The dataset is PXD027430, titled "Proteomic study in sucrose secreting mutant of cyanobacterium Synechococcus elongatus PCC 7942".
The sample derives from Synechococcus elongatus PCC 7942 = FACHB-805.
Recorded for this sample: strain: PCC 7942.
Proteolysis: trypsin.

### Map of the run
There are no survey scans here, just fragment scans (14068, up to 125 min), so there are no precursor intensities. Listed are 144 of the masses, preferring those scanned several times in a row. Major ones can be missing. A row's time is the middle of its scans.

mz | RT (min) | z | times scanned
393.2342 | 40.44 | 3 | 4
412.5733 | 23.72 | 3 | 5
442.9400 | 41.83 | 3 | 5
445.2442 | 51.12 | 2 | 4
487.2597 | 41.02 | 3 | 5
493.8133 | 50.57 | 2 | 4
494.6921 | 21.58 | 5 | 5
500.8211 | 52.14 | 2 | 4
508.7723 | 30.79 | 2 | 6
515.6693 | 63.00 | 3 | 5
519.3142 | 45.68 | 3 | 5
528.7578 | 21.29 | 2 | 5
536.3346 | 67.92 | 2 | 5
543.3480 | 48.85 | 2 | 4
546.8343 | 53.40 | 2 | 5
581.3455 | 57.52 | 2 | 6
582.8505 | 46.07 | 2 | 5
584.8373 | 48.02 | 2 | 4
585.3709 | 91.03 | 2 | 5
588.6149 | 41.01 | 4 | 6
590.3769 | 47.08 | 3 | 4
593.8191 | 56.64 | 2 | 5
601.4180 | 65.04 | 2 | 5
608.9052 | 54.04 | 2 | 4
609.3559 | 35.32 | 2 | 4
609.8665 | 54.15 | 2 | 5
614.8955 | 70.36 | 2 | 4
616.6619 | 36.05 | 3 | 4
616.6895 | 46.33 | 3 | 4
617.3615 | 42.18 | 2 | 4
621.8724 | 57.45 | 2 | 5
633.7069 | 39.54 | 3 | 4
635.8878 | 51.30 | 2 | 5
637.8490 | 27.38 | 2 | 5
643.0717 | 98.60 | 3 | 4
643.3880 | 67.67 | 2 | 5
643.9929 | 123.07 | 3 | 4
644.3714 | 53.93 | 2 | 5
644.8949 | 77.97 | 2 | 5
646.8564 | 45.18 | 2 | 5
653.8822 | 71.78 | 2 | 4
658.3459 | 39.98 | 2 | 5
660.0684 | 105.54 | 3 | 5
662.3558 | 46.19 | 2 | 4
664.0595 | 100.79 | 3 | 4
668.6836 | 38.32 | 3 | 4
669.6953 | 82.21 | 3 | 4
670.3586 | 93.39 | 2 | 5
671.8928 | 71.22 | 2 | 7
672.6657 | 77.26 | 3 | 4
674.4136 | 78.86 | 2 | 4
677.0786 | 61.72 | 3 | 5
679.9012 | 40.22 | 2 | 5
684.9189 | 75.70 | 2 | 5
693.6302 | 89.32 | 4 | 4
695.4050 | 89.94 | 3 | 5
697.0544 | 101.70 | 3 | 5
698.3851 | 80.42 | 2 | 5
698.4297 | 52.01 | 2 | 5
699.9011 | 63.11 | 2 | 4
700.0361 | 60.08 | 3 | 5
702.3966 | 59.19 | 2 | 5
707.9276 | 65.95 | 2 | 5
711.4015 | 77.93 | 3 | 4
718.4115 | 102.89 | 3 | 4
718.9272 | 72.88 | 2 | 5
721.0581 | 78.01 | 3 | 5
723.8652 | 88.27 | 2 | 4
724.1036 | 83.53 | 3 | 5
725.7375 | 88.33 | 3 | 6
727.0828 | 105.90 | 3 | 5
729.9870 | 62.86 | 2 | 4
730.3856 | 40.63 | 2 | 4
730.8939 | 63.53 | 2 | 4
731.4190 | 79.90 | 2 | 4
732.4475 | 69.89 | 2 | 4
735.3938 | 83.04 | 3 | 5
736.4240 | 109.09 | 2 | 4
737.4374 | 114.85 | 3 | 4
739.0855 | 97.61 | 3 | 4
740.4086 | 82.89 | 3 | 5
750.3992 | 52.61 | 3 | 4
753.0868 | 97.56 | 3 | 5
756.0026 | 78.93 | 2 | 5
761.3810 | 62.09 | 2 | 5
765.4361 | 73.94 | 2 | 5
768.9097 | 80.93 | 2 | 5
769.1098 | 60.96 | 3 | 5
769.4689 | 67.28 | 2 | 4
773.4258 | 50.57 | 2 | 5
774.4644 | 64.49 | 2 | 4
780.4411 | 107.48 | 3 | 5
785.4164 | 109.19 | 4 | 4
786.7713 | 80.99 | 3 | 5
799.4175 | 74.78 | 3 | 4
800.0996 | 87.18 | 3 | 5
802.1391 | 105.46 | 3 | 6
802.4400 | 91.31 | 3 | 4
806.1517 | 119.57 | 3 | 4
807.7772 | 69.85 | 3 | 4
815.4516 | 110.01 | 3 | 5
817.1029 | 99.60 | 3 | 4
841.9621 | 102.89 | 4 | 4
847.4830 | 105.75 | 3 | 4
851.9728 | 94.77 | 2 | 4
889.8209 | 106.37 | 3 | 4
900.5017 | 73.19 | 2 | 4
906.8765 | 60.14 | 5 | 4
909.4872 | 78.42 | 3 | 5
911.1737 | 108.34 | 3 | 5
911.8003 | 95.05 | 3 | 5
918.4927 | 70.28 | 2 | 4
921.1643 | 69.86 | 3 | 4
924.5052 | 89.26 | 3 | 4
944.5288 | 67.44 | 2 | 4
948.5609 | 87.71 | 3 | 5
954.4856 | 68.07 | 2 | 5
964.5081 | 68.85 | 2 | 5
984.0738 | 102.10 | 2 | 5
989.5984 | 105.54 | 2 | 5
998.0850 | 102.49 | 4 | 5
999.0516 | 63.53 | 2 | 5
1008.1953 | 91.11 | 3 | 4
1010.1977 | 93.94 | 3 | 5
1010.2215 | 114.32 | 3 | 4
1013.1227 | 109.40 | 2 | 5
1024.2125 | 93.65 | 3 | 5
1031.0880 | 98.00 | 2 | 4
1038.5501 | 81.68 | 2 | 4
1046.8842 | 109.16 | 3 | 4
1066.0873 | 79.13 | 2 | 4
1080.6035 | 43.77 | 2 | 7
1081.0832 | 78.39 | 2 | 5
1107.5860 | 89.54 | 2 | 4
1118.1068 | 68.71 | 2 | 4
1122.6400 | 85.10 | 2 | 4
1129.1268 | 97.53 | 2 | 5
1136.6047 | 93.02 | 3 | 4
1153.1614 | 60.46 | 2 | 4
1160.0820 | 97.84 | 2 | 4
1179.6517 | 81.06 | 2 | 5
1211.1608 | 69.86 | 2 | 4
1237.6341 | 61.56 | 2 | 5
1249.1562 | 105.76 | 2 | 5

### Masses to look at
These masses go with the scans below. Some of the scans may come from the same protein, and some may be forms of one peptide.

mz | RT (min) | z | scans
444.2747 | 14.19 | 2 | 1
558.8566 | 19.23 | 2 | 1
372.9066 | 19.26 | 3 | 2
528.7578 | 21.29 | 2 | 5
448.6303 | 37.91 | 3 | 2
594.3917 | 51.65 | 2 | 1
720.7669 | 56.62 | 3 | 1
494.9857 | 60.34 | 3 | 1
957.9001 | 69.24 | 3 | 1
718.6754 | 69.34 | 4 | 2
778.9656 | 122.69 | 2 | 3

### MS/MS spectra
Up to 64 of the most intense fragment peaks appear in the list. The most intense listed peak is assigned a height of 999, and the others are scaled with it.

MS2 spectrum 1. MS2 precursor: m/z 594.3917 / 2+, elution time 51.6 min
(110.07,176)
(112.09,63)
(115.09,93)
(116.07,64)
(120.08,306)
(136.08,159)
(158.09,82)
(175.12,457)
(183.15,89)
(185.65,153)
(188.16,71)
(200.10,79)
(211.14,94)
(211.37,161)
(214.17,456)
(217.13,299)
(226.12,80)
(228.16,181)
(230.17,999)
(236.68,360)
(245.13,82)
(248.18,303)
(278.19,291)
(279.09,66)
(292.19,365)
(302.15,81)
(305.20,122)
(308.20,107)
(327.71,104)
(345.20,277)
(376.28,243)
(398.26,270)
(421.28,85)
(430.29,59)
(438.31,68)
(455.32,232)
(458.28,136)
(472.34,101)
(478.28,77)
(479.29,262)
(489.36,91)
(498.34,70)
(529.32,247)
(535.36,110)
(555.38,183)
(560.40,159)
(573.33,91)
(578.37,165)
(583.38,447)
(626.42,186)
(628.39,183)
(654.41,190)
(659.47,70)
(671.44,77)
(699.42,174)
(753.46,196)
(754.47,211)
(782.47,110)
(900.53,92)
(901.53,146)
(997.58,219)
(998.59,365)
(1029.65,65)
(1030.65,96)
Ion assignments: y1 +K(tmt) 376.28 | y2 +I 489.36 | y3 +A 560.40 | y4 +V 659.47 | b1 +(tmt)-D 345.20 | b2 +L 458.28 | b3 +A 529.32 | b4 +V 628.39 | b5 +A 699.42 | a2 430.29 | whole tag 230.17
Call: (tmt)-DLAVAIK(tmt)
Confidence: high
Source protein: Small ribosomal subunit protein bS18 (rpsR, Q31P66)

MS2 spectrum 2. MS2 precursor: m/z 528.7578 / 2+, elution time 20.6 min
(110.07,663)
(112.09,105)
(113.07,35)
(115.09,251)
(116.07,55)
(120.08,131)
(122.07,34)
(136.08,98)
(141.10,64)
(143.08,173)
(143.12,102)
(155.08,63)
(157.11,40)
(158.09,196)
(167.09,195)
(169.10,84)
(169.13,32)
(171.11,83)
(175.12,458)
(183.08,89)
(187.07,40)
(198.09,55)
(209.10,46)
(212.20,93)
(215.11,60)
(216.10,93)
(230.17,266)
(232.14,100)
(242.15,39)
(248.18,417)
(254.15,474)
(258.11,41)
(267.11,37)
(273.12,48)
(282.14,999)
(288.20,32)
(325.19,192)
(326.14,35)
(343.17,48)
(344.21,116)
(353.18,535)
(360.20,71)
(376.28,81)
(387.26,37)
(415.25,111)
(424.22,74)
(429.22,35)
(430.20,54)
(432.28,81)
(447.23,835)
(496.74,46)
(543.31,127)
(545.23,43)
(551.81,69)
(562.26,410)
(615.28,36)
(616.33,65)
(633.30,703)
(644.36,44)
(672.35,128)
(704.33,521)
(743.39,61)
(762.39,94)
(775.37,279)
Ion assignments: no ion series assigned
Call: no confident match

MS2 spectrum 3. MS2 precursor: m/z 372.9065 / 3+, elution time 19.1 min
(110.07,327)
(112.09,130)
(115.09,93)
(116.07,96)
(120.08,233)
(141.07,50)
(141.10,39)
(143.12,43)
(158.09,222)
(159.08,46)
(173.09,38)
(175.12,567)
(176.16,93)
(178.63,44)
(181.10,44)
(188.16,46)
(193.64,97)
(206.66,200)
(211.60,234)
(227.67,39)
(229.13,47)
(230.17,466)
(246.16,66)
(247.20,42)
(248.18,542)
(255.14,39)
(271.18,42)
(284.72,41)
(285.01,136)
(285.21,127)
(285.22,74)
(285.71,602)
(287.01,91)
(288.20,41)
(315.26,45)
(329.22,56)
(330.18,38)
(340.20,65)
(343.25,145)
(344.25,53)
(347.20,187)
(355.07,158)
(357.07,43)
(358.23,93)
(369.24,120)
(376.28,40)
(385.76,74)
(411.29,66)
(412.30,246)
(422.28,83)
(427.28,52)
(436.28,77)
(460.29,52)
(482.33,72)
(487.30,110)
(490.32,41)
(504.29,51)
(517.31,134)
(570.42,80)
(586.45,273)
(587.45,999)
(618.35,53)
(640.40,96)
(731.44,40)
Ion assignments: y1 +R 175.12 | y2 +A 246.16 | y3 +T 347.20 | y4 +L 460.29 | y5 +G 517.31 | y6 +T 618.35 | y7 +I 731.44 | b1 2+ +(tmt)-R 193.64 | b4 2+ +ITG 329.22 | b5 2+ +L 385.76 | b6 2+ +T 436.28 | y1-NH3 158.09 | y2-NH3 229.13 | y3-NH3 330.18 | b2-NH3 482.33 | b4-NH3 640.40 | b6-H2O 2+ 427.28 | immonium R-NH3 112.09 | whole tag 230.17
Call: (tmt)-RITGLTAR
Confidence: very high
Source protein: Small ribosomal subunit protein bS18 (rpsR, Q31P66)

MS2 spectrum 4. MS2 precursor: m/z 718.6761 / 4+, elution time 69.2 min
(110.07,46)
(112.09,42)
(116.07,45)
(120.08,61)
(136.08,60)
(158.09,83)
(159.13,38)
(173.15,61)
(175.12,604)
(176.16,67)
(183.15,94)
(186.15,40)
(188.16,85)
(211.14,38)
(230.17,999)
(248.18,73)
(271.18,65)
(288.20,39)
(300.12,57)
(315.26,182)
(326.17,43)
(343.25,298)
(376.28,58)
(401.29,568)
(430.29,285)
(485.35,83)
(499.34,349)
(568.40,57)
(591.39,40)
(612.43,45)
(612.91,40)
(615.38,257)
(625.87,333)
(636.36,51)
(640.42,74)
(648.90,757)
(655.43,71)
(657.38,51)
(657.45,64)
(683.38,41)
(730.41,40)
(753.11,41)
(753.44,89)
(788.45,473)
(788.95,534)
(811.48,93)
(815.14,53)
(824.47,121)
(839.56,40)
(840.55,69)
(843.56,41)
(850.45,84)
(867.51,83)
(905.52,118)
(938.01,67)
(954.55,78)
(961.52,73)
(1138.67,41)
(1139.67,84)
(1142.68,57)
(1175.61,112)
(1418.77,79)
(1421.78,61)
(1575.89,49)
Ion assignments: y1 +R 175.12 | y2 +L 288.20 | y3 +L 401.29 | y5 +VD 615.38 | y6 +D 730.41 | y8 2+ +YK(tmt) 625.87 | y9 2+ +D 683.38 | y11 +PI 1575.89 | y11 2+ 788.45 | y14 2+ +PSD 938.01 | b1 +(tmt)-L 343.25 | b2 +S 430.29 | b4 +PI 640.42 | b5 2+ +K(tmt) 499.34 | b7 2+ +PS 591.39 | b8 2+ +D 648.90 | b11 2+ +PID 811.48 | b14 3+ +YK(tmt)D 753.11 | b16 3+ +VD 824.47 | y1-NH3 158.09 | y2-NH3 271.18 | a1 315.26 | a4 612.43 | internal-PI-CO 183.15 | internal-PI 211.14 | internal-PSD 300.12 | internal-DPI 326.17 | internal-PIK(tmt) 568.40 | internal-DYK(tmt) 636.36 | internal-SPIK(tmt) 655.43 | internal-K(tmt)PSD 657.38 | internal-PIK(tmt)PSD 867.51 | internal-PIDYK(tmt)D 961.52 | immonium R-NH3 112.09 | immonium Y 136.08 | whole tag 230.17 | b14 3+ isotope 753.44 | y11 2+ isotope 788.95
Call: (tmt)-LSPIK(tmt)PSDPIDYK(tmt)DVDLLR
Confidence: very high
Source protein: Small ribosomal subunit protein bS18 (rpsR, Q31P66)

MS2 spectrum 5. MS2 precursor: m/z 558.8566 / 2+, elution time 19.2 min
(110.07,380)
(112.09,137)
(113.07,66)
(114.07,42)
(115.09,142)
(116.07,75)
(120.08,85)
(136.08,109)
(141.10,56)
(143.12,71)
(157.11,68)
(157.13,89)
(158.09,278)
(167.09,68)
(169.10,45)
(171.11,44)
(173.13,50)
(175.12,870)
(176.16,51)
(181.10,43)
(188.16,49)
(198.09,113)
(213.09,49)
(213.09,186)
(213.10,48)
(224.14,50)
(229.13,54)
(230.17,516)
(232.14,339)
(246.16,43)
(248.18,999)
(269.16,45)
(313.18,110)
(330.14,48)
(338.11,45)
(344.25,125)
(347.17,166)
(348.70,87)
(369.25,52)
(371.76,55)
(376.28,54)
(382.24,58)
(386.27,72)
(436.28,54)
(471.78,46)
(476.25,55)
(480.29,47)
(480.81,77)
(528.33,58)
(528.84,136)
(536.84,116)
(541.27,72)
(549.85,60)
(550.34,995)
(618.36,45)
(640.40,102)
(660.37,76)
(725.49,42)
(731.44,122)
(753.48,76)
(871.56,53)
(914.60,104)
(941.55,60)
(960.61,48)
Same neutral mass as scan 3, at another charge and at about the same time. Shared peaks include that scan's b6 2+, y1, y2, y6 and y7.
Ion assignments: y1 +R 175.12 | y2 +A 246.16 | y6 618.36 | y7 +I 731.44 | b1 +(tmt)-R 386.27 | b6 871.56 | b6 2+ 436.28 | y1-H2O 157.11 | y1-NH3 158.09 | y2-NH3 229.13 | b4-NH3 640.40 | b5-NH3 753.48 | prec-H2O 2+ 549.85 | prec-NH3 2+ 550.34 | immonium R-NH3 112.09 | whole tag 230.17
Call: (tmt)-RITGLTAR
Confidence: high
Source protein: Small ribosomal subunit protein bS18 (rpsR, Q31P66)

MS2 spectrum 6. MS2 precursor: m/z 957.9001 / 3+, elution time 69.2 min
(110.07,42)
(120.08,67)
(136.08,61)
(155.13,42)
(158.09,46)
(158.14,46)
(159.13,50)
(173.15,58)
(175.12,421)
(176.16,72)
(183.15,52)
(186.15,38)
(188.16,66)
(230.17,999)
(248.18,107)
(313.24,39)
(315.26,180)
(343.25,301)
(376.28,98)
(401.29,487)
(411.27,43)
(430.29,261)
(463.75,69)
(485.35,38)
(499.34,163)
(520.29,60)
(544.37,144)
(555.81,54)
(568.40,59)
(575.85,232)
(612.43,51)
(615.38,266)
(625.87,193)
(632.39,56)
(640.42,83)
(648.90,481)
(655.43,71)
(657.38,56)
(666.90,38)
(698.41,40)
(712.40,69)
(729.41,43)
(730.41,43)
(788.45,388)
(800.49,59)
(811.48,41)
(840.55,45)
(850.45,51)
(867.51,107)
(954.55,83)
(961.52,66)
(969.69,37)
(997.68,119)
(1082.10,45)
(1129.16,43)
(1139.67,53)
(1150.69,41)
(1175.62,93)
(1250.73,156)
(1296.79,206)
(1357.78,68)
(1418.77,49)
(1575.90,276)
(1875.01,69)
The same neutral mass as scan 4, in a different charge state and at about the same time. Recurring here: scan 4's b11 2+, y1, y3, y5, y6, y8 2+, y11 and y11 2+.
Ion assignments: y1 +R 175.12 | y3 +LL 401.29 | y5 +VD 615.38 | y6 +D 730.41 | y8 +YK(tmt) 1250.73 | y8 2+ 625.87 | y11 +PID 1575.90 | y11 2+ 788.45 | y14 +PSD 1875.01 | b1 +(tmt)-L 343.25 | b2 +S 430.29 | b4 +PI 640.42 | b5 +K(tmt) 997.68 | b5 2+ 499.34 | b8 +PSD 1296.79 | b8 2+ 648.90 | b11 2+ +PID 811.48 | b14 2+ +YK(tmt)D 1129.16 | y1-NH3 158.09 | y6-H2O 712.40 | a1 315.26 | a4 612.43 | a5 969.69 | internal-PIK(tmt) 568.40 | internal-SPIK(tmt) 655.43 | internal-K(tmt)PSD 657.38 | internal-PIK(tmt)PSD 867.51 | internal-PIDYK(tmt)D 961.52 | immonium Y 136.08 | whole tag 230.17
Call: (tmt)-LSPIK(tmt)PSDPIDYK(tmt)DVDLLR
Confidence: very high
Source protein: Small ribosomal subunit protein bS18 (rpsR, Q31P66)

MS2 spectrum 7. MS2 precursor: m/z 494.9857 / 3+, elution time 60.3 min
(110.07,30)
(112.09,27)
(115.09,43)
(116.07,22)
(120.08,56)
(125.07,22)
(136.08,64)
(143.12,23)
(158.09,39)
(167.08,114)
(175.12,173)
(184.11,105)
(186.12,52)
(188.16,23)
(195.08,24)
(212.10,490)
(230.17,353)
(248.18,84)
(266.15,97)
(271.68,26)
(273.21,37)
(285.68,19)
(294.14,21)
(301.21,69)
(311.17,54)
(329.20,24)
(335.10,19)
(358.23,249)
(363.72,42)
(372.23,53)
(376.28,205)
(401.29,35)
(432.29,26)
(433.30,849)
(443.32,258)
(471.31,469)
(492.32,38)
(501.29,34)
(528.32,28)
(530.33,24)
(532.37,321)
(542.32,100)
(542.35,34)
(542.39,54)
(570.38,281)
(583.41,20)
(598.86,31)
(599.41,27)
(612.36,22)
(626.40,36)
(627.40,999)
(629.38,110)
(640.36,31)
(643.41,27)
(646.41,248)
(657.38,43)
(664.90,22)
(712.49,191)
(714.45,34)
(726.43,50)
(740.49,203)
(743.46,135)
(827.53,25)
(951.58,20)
Ion assignments: y1 +K(tmt) 376.28 | y2 +G 433.30 | y3 +V 532.37 | y4 +N 646.41 | y5 +P 743.46 | y5 2+ 372.23 | b1 +(tmt)-A 301.21 | b2 +G 358.23 | b3 +I 471.31 | b4 +V 570.38 | b5 +G 627.40 | b6 +L 740.49 | b8 +PN 951.58 | y4-NH3 629.38 | y5-NH3 726.43 | y5-NH3 2+ 363.72 | a1 273.21 | a3 443.32 | a4 542.39 | a5 599.41 | a6 712.49 | internal-PN-CO 184.11 | internal-PN 212.10 | internal-PNV 311.17 | whole tag 230.17
Call: (tmt)-AGIVGLPNVGK(tmt)
Confidence: very high
Source protein: Ribosome-binding ATPase YchF (ychF, Q31QT3)

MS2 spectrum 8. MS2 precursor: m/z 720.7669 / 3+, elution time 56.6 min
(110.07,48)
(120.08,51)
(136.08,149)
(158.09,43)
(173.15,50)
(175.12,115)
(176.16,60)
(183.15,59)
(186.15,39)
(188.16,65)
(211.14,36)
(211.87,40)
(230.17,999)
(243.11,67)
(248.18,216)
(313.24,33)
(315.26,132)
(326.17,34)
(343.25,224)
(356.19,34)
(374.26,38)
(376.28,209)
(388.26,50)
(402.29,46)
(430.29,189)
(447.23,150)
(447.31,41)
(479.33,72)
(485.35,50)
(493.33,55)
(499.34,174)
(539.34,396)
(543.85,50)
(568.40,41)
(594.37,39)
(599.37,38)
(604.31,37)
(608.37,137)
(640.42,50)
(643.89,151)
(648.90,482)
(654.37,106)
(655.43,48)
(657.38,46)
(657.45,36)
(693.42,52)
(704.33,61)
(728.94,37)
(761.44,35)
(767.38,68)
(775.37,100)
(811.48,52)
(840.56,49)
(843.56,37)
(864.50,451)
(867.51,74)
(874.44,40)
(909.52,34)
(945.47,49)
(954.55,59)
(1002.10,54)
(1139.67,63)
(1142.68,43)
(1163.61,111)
Relative to scan 4, this peptide measures about 711.40 Da lighter. Shared peaks include scan 4's b1, b2, b4, b5 2+, b8 2+ and b11 2+. Moved by the same mass: that scan's y11 to 864.50 (y5 here).
Ion assignments: y1 +K(tmt) 376.28 | y2 +Y 539.34 | y3 +D 654.37 | y5 +PI 864.50 | y8 +PSD 1163.61 | y12 2+ 909.52 | b1 +(tmt)-L 343.25 | b2 +S 430.29 | b4 +PI 640.42 | b5 2+ +K(tmt) 499.34 | b8 2+ +PSD 648.90 | b11 2+ +PID 811.48 | a1 315.26 | a2 402.29 | internal-PI-CO 183.15 | internal-PI 211.14 | internal-DPI 326.17 | internal-PIK(tmt) 568.40 | internal-SPIK(tmt) 655.43 | internal-K(tmt)PSD 657.38 | internal-PIK(tmt)PSD 867.51 | immonium Y 136.08 | whole tag 230.17
Call: (tmt)-LSPIK(tmt)PSDPIDYK(tmt)
Confidence: very high
Source protein: Small ribosomal subunit protein bS18 (rpsR, Q31P66)

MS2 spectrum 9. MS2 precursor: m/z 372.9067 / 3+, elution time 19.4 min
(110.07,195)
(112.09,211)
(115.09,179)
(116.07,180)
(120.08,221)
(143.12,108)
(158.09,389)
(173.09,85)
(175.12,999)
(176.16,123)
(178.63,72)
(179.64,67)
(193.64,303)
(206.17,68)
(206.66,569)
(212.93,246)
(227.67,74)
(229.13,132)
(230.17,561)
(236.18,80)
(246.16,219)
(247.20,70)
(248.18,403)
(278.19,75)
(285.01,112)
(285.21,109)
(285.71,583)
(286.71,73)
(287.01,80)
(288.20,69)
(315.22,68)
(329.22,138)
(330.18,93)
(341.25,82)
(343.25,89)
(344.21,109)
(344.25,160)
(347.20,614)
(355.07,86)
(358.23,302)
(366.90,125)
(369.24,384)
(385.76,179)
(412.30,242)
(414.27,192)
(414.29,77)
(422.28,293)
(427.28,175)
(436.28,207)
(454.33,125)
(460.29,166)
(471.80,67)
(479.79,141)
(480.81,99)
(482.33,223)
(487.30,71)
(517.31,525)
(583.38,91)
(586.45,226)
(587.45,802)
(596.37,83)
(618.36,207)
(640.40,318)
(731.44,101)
Same neutral mass as scan 5, in a different charge state and at about the same time. Recurring here: scan 5's b6 2+, y1, y2, y6 and y7.
Ion assignments: y1 +R 175.12 | y2 +A 246.16 | y3 +T 347.20 | y4 +L 460.29 | y5 +G 517.31 | y6 +T 618.36 | y7 +I 731.44 | b1 2+ +(tmt)-R 193.64 | b4 2+ +ITG 329.22 | b5 2+ +L 385.76 | b6 2+ +T 436.28 | b7 2+ +A 471.80 | y1-NH3 158.09 | y2-NH3 229.13 | y3-NH3 330.18 | b2-NH3 482.33 | b3-NH3 583.38 | b4-NH3 640.40 | b6-H2O 2+ 427.28 | prec-H2O 3+ 366.90 | immonium R-NH3 112.09 | whole tag 230.17
Call: (tmt)-RITGLTAR
Confidence: very high
Source protein: Small ribosomal subunit protein bS18 (rpsR, Q31P66)

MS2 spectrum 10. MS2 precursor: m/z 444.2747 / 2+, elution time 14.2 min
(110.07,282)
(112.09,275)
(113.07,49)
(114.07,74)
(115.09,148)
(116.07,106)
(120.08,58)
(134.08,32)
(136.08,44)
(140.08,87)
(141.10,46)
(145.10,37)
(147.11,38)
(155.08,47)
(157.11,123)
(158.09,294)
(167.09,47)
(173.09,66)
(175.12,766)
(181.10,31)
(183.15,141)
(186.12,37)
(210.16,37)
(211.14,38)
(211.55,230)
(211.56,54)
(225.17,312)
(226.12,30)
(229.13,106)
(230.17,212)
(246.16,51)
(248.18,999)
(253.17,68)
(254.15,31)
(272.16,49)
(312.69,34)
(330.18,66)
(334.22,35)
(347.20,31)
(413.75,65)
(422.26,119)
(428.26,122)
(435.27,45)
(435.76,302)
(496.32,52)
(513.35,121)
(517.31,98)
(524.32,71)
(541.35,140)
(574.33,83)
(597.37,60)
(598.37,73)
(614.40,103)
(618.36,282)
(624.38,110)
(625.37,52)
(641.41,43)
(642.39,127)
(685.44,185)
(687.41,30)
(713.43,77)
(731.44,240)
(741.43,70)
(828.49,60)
Relative to scan 3, the neutral mass is about 229.16 Da lighter. The peaks in common include scan 3's y1, y2, y3, y5, y6 and y7.
Ion assignments: y1 +R 175.12 | y2 +A 246.16 | y3 +T 347.20 | y5 +GL 517.31 | y6 +T 618.36 | y7 +I 731.44 | b4 428.26 | b5 +L 541.35 | b6 +T 642.39 | b7 +A 713.43 | y1-H2O 157.11 | y1-NH3 158.09 | y2-NH3 229.13 | y3-NH3 330.18 | b2-NH3 253.17 | b5-NH3 524.32 | b6-H2O 624.38 | b6-NH3 625.37 | b6-H2O 2+ 312.69 | a5 513.35 | a6 614.40 | a7 685.44 | prec-H2O 2+ 435.27 | prec-NH3 2+ 435.76 | internal-ITG-H2O 254.15 | internal-ITG 272.16 | immonium R-NH3 112.09
Call: RITGLTAR
Confidence: very high
Source protein: Small ribosomal subunit protein bS18 (rpsR, Q31P66)

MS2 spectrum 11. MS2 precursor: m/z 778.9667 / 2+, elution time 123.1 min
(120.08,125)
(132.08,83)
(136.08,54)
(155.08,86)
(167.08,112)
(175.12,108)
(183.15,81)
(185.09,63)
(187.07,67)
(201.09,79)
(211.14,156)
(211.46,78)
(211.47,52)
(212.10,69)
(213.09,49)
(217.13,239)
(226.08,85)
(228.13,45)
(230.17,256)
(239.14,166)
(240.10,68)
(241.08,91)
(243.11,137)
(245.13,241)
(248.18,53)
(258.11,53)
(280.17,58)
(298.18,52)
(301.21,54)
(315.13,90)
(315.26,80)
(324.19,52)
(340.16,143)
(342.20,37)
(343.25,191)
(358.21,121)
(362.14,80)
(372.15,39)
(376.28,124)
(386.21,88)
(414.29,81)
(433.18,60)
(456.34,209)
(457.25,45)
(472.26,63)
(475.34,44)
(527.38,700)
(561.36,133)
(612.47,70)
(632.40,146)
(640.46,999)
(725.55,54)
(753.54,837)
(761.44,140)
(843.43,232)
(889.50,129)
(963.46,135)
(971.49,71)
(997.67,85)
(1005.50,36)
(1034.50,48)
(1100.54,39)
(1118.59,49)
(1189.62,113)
Ion assignments: b1 +(tmt)-I 343.25 | b2 +L 456.34 | b3 +A 527.38 | b4 +L 640.46 | b5 +L 753.54 | b7 +PF 997.67 | y2-H2O 187.07 | y3-H2O 315.13 | a1 315.26 | a4 612.47 | a5 725.55 | internal-LP-CO 183.15 | internal-LP 211.14 | internal-PF-CO 217.13 | internal-LN 228.13 | internal-QE-H2O 240.10 | internal-NQ 243.11 | internal-PF 245.13 | internal-QE 258.11 | internal-LPF 358.21 | internal-NQE 372.15 | internal-PFLN 472.26 | immonium F 120.08 | whole tag 230.17
Call: (tmt)-ILALLPFLNQEG
Confidence: very high
Source protein: Small ribosomal subunit protein bS18 (rpsR, Q31P66)

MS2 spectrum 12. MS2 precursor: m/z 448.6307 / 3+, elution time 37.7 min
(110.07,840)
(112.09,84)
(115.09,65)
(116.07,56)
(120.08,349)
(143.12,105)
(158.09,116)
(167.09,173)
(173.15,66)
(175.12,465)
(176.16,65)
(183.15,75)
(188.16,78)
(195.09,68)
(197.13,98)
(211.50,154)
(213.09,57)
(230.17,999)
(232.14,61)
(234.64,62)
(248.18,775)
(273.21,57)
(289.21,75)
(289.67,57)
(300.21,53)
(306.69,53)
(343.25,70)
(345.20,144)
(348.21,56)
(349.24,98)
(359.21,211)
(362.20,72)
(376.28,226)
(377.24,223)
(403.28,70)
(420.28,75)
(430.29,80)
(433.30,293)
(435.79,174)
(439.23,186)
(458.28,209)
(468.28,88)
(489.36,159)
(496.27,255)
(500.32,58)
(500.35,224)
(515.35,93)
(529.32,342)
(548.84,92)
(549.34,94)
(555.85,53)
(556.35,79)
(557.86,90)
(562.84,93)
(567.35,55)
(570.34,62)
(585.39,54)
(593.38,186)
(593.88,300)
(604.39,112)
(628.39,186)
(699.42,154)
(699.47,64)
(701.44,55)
Against scan 1, the neutral mass is about 156.10 Da heavier. Recurring here: scan 1's b1, b2, b3, b4 and b5.
Ion assignments: y1 +R 175.12 | y7 2+ 500.35 | b1 +(tmt)-D 345.20 | b2 +L 458.28 | b3 +A 529.32 | b4 +V 628.39 | b5 +A 699.42 | b7 2+ +IK(tmt) 585.39 | y1-NH3 158.09 | y2-NH3 515.35 | y4-NH3 699.47 | a2 430.29 | immonium R-NH3 112.09 | whole tag 230.17
Call: (tmt)-DLAVAIK(tmt)R
Confidence: very high
Source protein: Small ribosomal subunit protein bS18 (rpsR, Q31P66)

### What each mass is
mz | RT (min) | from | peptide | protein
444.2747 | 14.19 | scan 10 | RITGLTAR | rpsR
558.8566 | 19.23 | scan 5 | (tmt)-RITGLTAR | rpsR
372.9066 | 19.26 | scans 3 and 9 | (tmt)-RITGLTAR | rpsR
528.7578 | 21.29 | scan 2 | unknown | -
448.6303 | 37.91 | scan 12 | (tmt)-DLAVAIK(tmt)R | rpsR
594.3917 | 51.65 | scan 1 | (tmt)-DLAVAIK(tmt) | rpsR
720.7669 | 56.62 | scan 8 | (tmt)-LSPIK(tmt)PSDPIDYK(tmt) | rpsR
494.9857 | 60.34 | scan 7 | (tmt)-AGIVGLPNVGK(tmt) | ychF
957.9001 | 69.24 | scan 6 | (tmt)-LSPIK(tmt)PSDPIDYK(tmt)DVDLLR | rpsR
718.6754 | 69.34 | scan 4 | (tmt)-LSPIK(tmt)PSDPIDYK(tmt)DVDLLR | rpsR
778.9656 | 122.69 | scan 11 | (tmt)-ILALLPFLNQEG | rpsR

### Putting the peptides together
- Scans 1, 3, 4, 5, 6, 8, 9, 10, 11 and 12: 6 peptides of Small ribosomal subunit protein bS18 (rpsR, Q31P66). These scans cover residues 8-26, 39-46, 50-57 and 60-71 of its 71 residues.